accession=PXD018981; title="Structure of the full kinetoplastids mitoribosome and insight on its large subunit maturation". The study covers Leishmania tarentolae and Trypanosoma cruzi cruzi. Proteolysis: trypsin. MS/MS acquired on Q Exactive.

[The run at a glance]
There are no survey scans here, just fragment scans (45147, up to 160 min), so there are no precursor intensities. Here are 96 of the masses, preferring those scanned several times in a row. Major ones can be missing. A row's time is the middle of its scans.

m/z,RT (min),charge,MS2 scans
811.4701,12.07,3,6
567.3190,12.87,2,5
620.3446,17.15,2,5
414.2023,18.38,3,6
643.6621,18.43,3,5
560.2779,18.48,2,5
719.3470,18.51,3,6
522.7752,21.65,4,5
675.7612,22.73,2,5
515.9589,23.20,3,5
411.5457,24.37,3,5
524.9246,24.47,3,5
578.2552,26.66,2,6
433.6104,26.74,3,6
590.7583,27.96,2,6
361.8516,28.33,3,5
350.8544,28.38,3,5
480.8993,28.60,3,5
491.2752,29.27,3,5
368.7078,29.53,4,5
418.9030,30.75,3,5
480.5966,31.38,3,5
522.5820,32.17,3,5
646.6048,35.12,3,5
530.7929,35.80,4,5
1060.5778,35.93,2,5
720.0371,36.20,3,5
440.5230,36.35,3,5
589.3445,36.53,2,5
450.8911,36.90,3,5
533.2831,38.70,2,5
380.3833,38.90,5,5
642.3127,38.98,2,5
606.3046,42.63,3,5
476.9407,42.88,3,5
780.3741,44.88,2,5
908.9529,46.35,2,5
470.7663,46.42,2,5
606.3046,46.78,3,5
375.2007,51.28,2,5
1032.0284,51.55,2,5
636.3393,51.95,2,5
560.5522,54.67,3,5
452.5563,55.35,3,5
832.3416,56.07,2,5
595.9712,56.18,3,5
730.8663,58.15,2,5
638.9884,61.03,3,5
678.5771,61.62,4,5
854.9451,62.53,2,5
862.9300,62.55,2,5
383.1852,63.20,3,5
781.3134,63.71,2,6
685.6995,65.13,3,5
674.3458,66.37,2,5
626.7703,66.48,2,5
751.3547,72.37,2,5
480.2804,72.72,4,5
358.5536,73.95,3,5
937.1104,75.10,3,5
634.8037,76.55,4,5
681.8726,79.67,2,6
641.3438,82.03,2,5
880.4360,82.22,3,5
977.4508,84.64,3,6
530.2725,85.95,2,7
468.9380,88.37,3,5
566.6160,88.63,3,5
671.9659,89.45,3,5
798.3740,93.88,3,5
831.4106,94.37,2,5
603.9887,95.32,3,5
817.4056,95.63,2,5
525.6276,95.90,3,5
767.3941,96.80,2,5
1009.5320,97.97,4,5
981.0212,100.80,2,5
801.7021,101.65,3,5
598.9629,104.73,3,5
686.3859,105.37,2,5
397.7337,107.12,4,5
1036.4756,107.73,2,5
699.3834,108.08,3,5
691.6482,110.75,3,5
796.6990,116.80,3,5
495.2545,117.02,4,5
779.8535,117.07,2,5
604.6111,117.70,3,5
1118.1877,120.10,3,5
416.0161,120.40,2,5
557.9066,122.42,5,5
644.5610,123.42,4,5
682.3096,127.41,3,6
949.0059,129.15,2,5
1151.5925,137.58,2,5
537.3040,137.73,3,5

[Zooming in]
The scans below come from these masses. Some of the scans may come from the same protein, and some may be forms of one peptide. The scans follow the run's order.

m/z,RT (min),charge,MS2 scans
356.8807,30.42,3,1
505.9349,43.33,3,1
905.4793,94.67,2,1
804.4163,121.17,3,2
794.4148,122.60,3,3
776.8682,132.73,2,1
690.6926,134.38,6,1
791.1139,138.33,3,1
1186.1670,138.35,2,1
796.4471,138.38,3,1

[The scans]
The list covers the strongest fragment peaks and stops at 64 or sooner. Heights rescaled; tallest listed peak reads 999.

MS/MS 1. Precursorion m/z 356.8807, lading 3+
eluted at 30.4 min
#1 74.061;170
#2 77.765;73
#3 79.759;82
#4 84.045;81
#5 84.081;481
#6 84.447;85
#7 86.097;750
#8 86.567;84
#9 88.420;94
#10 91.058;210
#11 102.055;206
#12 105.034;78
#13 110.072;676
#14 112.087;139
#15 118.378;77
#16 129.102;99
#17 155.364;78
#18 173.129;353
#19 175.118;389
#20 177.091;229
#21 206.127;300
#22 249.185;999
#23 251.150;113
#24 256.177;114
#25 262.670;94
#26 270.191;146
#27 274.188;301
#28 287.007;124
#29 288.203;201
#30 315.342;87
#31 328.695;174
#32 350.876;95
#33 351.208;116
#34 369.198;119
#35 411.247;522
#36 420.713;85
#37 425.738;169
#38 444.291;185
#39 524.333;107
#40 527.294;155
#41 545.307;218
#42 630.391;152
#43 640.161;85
Fragment matches: 175.12 = y1, 274.19 = y2, 411.25 = y3, 206.13 = y3 2+, 524.33 = y4, 262.67 = y4 2+, 256.18 = b2, 545.31 = b5, 527.29 = b5-H2O, 350.88 = prec-H2O 3+, 351.21 = prec-NH3 3+, 251.15 = LH internal, 74.06 = immonium T, 86.10 = immonium L/I, 110.07 = immonium H, 112.09 = immonium R-NH3
First choice: RVTTSLHVR
Reliability: very high
Other contenders: -

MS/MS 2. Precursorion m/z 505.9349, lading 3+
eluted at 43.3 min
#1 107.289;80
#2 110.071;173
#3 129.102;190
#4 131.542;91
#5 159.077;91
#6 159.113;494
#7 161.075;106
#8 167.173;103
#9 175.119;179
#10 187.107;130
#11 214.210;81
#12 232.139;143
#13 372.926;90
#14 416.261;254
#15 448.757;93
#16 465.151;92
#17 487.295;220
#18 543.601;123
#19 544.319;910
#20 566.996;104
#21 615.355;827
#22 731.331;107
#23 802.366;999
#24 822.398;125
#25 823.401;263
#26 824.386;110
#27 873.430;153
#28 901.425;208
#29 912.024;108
Fragment matches: 175.12 = y1, 416.26 = y4, 487.30 = y5, 544.32 = y6, 615.36 = y7, 802.37 = b8, 901.43 = b9, 159.08 = SA internal
First choice: ATREESAGVAGAAVAR
Reliability: high
Other contenders: -

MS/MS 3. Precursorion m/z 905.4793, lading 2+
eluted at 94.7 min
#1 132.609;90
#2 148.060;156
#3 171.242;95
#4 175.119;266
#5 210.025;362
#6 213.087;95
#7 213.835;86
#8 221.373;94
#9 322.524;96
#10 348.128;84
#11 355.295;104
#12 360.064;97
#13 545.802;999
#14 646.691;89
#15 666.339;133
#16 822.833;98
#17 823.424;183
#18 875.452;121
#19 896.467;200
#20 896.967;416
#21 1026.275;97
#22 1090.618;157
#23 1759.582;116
Fragment matches: -
First choice: unknown

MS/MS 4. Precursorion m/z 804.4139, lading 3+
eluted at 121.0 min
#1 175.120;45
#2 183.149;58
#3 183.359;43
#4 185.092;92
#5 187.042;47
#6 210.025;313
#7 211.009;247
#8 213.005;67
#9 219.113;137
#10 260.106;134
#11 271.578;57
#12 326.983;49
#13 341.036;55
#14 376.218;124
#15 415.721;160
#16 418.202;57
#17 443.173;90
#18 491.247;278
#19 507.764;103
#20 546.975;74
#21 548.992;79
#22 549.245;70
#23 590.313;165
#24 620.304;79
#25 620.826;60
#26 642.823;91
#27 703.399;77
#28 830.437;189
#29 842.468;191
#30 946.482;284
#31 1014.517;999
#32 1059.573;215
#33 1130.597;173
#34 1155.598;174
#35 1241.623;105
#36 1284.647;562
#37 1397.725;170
Fragment matches: 175.12 = y1, 620.30 = y5, 830.44 = y7, 415.72 = y7 2+, 1014.52 = y9, 507.76 = y9 2+, 842.47 = b8, 1155.60 = b11, 1284.65 = b12, 642.82 = b12 2+, 1397.73 = b13, 185.09 = SP internal, 443.17 = PSEE internal
First choice: SGLIDRLSPSEEIPSPLEQTSR
Reliability: high
Other contenders: -

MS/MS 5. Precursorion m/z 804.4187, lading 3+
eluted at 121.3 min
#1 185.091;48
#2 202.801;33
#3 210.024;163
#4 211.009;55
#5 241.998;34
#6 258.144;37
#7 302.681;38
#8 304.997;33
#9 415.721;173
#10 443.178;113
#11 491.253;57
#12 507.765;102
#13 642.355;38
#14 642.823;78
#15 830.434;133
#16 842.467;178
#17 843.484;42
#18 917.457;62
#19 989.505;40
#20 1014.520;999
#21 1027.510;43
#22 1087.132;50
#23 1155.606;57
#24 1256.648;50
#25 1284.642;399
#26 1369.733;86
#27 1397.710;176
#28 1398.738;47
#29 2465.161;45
The same precursor as scan 4 and at about the same time. The peaks in common include scan 4's b11, b12, b12 2+, b13, y7, y7 2+, y9 and y9 2+.
Fragment matches: 491.25 = y4, 830.43 = y7, 415.72 = y7 2+, 917.46 = y8, 1014.52 = y9, 507.77 = y9 2+, 1256.65 = y11, 258.14 = b3, 642.36 = b6, 842.47 = b8, 1155.61 = b11, 1284.64 = b12, 642.82 = b12 2+, 1397.71 = b13, 1369.73 = a13, 185.09 = SP internal, 443.18 = PSEE internal
First choice: SGLIDRLSPSEEIPSPLEQTSR
Reliability: high
Other contenders: -

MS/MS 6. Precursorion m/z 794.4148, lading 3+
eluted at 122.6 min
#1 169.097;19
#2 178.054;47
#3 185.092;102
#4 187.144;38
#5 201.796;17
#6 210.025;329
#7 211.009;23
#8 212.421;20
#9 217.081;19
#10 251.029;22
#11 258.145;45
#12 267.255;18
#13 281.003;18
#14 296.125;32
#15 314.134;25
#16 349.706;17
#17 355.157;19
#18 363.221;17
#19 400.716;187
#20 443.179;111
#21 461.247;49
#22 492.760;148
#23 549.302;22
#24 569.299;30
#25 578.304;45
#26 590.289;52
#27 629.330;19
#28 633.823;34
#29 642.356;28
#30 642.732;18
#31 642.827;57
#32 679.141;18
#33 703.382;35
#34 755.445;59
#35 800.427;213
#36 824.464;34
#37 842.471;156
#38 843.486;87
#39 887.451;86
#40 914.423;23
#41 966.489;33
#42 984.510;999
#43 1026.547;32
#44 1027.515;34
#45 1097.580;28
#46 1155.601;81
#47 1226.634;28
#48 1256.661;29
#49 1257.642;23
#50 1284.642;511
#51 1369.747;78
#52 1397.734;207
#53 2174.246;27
Fragment matches: 461.25 = y4, 590.29 = y5, 800.43 = y7, 400.72 = y7 2+, 887.45 = y8, 984.51 = y9, 492.76 = y9 2+, 549.30 = y10 2+, 1226.63 = y11, 258.15 = b3, 642.36 = b6, 755.45 = b7, 842.47 = b8, 1026.55 = b10, 1155.60 = b11, 578.30 = b11 2+, 1284.64 = b12, 642.83 = b12 2+, 1397.73 = b13, 824.46 = b8-H2O, 569.30 = b11-H2O 2+, 633.82 = b12-H2O 2+, 185.09 = SP internal, 217.08 = SE internal, 296.13 = PSE-H2O internal, 314.13 = PSE internal, 443.18 = PSEE internal
First choice: SGLIDRLSPSEEIPSPLEQASR
Reliability: very high
Other contenders: -

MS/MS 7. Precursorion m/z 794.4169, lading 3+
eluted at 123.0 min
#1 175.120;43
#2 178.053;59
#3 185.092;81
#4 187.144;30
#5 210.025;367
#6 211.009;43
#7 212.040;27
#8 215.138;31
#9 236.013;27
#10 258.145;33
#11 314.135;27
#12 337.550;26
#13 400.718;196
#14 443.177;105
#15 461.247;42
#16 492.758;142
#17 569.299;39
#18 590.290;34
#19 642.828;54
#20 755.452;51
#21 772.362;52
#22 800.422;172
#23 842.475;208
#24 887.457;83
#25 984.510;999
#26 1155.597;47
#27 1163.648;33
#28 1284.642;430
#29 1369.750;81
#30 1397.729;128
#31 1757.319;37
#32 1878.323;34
The same precursor as scan 6 and at about the same time. The peaks in common include that scan's b13, y4, y5, y7, y7 2+, y8, y9 and y9 2+.
Fragment matches: 175.12 = y1, 461.25 = y4, 590.29 = y5, 800.42 = y7, 400.72 = y7 2+, 887.46 = y8, 984.51 = y9, 492.76 = y9 2+, 258.15 = b3, 755.45 = b7, 842.48 = b8, 1155.60 = b11, 1284.64 = b12, 642.83 = b12 2+, 1397.73 = b13, 569.30 = b11-H2O 2+, 185.09 = SP internal, 314.14 = PSE internal, 443.18 = PSEE internal
First choice: SGLIDRLSPSEEIPSPLEQASR
Reliability: very high
Other contenders: -

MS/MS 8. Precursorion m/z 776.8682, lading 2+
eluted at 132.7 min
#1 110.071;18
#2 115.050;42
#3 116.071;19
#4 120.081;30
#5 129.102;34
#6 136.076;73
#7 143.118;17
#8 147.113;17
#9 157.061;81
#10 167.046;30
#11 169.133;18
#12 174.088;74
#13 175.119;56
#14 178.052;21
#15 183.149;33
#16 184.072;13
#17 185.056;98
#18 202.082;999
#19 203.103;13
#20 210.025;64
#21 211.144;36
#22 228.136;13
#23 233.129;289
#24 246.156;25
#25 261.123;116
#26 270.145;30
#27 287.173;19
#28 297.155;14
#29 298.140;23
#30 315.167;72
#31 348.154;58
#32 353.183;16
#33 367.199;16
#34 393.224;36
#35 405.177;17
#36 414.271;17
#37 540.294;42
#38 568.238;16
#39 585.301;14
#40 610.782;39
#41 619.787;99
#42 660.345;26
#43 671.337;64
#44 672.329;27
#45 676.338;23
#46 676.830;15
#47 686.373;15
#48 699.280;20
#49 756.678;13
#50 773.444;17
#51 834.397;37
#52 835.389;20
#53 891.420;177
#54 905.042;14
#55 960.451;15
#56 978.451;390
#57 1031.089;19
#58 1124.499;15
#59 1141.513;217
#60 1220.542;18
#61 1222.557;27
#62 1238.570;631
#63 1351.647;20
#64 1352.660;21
Fragment matches: 175.12 = y1, 246.16 = y2, 393.22 = y3, 540.29 = y4, 671.34 = y5, 834.40 = y6, 891.42 = y7, 978.45 = y8, 1141.51 = y9, 1238.57 = y10, 619.79 = y10 2+, 1351.65 = y11, 202.08 = b2, 315.17 = b3, 610.78 = y10-H2O 2+, 184.07 = b2-H2O, 185.06 = b2-NH3, 297.16 = b3-H2O, 298.14 = b3-NH3, 174.09 = a2, 287.17 = a3, 183.15 = LP-CO internal, 211.14 = LP internal, 228.14 = NL internal, 233.13 = PY-CO internal, 261.12 = PY internal, 348.15 = PYS internal, 405.18 = PYSG internal, 568.24 = PYSGY internal, 699.28 = PYSGYM internal, 120.08 = immonium F, 136.08 = immonium Y, 1352.66 = y11 iso1
First choice: SNLPYSGYMFFAR
Reliability: very high
Other contenders: -

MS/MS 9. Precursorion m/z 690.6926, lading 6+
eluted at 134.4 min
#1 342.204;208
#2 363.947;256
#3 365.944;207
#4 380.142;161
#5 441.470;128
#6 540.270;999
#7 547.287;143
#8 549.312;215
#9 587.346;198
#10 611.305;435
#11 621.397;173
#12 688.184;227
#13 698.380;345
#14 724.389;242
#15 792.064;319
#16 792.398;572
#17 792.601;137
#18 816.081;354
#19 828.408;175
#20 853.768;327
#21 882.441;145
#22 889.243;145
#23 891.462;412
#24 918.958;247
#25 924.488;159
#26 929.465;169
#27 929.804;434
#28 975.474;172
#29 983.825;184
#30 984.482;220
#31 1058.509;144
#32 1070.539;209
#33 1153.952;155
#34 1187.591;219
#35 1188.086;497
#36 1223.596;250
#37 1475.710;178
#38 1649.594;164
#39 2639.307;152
Fragment matches: 540.27 = y4, 611.31 = y5, 724.39 = y6, 1070.54 = y18 2+, 1187.59 = y20 2+, 792.06 = y20 3+, 929.47 = y24 3+, 983.83 = y25 3+, 698.38 = b7, 918.96 = y15-H2O 2+, 342.20 = DLL internal, 380.14 = TYD internal, 792.40 = y20 3+ iso1, 929.80 = y24 3+ iso1, 1188.09 = y20 2+ iso1
First choice: IGALQSQLGAFTYDLLAPHEVGKEREC(cam)EVSLLAPHMR isolated at M+3
Reliability: low
Other contenders: -

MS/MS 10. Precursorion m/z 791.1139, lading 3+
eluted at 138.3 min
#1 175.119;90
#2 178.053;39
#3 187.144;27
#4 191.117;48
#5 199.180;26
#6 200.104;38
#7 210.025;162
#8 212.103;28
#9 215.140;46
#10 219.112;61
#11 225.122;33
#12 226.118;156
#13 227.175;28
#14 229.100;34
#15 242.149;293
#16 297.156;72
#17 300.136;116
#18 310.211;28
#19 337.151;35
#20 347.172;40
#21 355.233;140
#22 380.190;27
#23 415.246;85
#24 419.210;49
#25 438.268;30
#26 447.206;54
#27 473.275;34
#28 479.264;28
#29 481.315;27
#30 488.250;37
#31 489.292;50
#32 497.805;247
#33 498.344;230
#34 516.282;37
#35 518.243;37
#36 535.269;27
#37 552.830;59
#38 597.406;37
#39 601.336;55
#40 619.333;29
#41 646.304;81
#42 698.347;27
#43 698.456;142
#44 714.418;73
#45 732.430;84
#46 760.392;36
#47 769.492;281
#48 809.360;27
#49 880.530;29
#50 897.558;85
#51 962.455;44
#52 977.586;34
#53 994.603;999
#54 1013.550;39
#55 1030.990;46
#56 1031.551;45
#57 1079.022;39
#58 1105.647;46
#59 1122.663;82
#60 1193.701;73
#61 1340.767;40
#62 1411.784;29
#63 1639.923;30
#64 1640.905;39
Fragment matches: 175.12 = y1, 498.34 = y4, 597.41 = y5, 698.46 = y6, 769.49 = y7, 897.56 = y8, 994.60 = y9, 497.81 = y9 2+, 1122.66 = y10, 1193.70 = y11, 1340.77 = y12, 242.15 = b2, 355.23 = b3, 732.43 = b6, 1031.55 = b9, 481.32 = y4-NH3, 880.53 = y8-NH3, 977.59 = y9-NH3, 489.29 = y9-NH3 2+, 1105.65 = y10-NH3, 552.83 = y10-H2O 2+, 225.12 = b2-NH3, 714.42 = b6-H2O, 1013.55 = b9-H2O, 187.14 = LT-CO internal, 191.12 = AF-CO internal, 199.18 = LL-CO internal, 200.10 = AQ internal, 215.14 = LT internal, 219.11 = AF internal, 226.12 = QP internal, 227.18 = LL internal, 229.10 = PM internal, 297.16 = AQP internal, 300.14 = PMA internal, 310.21 = VPL internal, 347.17 = FAQ internal, 447.21 = PMAF internal, 518.24 = PMAFA internal, 646.30 = PMAFAQ internal
First choice: IQLLTYPMAFAQPQATVPLLR
Reliability: very high
Other contenders: -

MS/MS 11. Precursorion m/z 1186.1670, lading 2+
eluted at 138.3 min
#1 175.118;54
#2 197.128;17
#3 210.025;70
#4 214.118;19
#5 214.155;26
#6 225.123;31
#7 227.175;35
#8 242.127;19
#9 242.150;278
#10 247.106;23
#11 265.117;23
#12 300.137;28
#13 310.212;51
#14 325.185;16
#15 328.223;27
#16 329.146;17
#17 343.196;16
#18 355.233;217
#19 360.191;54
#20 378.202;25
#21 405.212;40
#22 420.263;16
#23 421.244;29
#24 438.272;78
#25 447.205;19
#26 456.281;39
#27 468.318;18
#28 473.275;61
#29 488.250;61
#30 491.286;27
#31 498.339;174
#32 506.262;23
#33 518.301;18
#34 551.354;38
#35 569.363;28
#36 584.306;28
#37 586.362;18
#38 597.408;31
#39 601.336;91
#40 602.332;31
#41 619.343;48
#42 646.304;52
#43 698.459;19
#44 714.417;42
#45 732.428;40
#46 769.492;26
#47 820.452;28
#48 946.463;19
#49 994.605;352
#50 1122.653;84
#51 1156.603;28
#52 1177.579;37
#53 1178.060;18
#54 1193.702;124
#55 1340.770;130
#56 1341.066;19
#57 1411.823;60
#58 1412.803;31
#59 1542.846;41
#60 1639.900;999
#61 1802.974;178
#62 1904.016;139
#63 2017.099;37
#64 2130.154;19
The same neutral mass as scan 10, at another charge and at about the same time. Recurring here: scan 10's y4, y5, y6, y7, y9, y10, y11 and y12.
Fragment matches: 175.12 = y1, 498.34 = y4, 597.41 = y5, 698.46 = y6, 769.49 = y7, 994.61 = y9, 1122.65 = y10, 1193.70 = y11, 1340.77 = y12, 1542.85 = y14, 1639.90 = y15, 820.45 = y15 2+, 1802.97 = y16, 1904.02 = y17, 2017.10 = y18, 242.15 = b2, 355.23 = b3, 468.32 = b4, 569.36 = b5, 732.43 = b6, 225.12 = b2-NH3, 551.35 = b5-H2O, 714.42 = b6-H2O, 214.16 = a2, 197.13 = VP internal, 227.18 = LL internal, 247.11 = TY-H2O internal, 265.12 = TY internal, 300.14 = PMA internal, 310.21 = VPL internal, 328.22 = LLT internal, 360.19 = LTY-H2O internal, 378.20 = LTY internal, 447.21 = PMAF internal, 456.28 = QLLT internal, 491.29 = LLTY internal, 646.30 = PMAFAQ internal
First choice: IQLLTYPMAFAQPQATVPLLR
Reliability: very high
Other contenders: -

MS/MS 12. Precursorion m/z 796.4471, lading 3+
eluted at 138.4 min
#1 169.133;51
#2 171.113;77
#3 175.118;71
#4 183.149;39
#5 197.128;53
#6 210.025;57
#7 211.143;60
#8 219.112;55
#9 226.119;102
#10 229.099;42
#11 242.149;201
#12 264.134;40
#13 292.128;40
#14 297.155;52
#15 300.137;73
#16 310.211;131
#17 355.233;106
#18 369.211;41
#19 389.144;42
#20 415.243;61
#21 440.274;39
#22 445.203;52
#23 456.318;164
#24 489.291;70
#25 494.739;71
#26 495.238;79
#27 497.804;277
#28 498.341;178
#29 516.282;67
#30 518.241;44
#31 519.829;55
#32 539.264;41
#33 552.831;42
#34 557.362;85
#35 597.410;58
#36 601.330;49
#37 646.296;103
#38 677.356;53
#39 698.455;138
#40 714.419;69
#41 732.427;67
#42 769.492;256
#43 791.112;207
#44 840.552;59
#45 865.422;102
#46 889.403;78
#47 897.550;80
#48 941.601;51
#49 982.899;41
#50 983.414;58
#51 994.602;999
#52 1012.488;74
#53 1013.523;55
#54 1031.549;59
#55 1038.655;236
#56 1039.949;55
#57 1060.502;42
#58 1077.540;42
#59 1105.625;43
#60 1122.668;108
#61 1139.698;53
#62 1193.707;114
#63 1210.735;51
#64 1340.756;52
Against scan 10, the neutral mass is about 16.00 Da heavier. The peaks in common include that scan's y6, y7, y8, y9, y9 2+, y10, y11 and y12.
Fragment matches: 175.12 = y1, 498.34 = y4, 597.41 = y5, 698.46 = y6, 769.49 = y7, 897.55 = y8, 994.60 = y9, 497.80 = y9 2+, 1122.67 = y10, 1193.71 = y11, 1340.76 = y12, 242.15 = b2, 355.23 = b3, 732.43 = b6, 440.27 = y8-H2O 2+, 489.29 = y9-NH3 2+, 1105.63 = y10-NH3, 552.83 = y10-H2O 2+, 714.42 = b6-H2O, 169.13 = VP-CO internal, 183.15 = PL-CO internal, 197.13 = VP internal, 211.14 = PL internal, 219.11 = AF internal, 226.12 = QP internal, 297.16 = AQP internal, 310.21 = VPL internal, 369.21 = ATVP internal
First choice: IQLLTYPM(ox)AFAQPQATVPLLR
Reliability: very high
Other contenders: -
Probable second peptide in the scan: QYNTVDVSVAVATPTGLITPIVK (3+, m/z 796.11): 292.13 = b2, 456.32 = y4, 557.36 = y5, 840.55 = y8, 941.60 = y9, 1038.66 = y10, 1139.70 = y11, 1210.74 = y12

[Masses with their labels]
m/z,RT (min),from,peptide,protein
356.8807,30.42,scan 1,RVTTSLHVR,Uncharacterized protein (A0A7J6Y250)
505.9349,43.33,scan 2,ATREESAGVAGAAVAR,Uncharacterized protein (A0A7J6Y250)
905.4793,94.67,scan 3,no label,-
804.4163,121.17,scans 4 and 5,SGLIDRLSPSEEIPSPLEQTSR,a variant or close relative of Uncharacterized protein (A0A7J6Y250)
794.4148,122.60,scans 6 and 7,SGLIDRLSPSEEIPSPLEQASR,Uncharacterized protein (A0A7J6Y250)
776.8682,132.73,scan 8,SNLPYSGYMFFAR,Uncharacterized protein (A0A7J6Y250)
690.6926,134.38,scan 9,IGALQSQLGAFTYDLLAPHEVGKEREC(cam)EVSLLAPHMR isolated at M+3 (uncertain),"Uncharacterized protein (A0A7J6Y250), if the peptide is right"
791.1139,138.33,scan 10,IQLLTYPMAFAQPQATVPLLR,Uncharacterized protein (A0A7J6Y250)
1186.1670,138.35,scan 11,IQLLTYPMAFAQPQATVPLLR,Uncharacterized protein (A0A7J6Y250)
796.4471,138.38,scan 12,IQLLTYPM(ox)AFAQPQATVPLLR,Uncharacterized protein (A0A7J6Y250)

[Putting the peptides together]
- Scans 1, 2, 4, 5, 6, 7, 8, 10, 11 and 12: 6 peptides of Uncharacterized protein (ECC02_006180, A0A7J6Y250, Trypanosoma cruzi) or of its close relatives. Scan 9 may belong here too.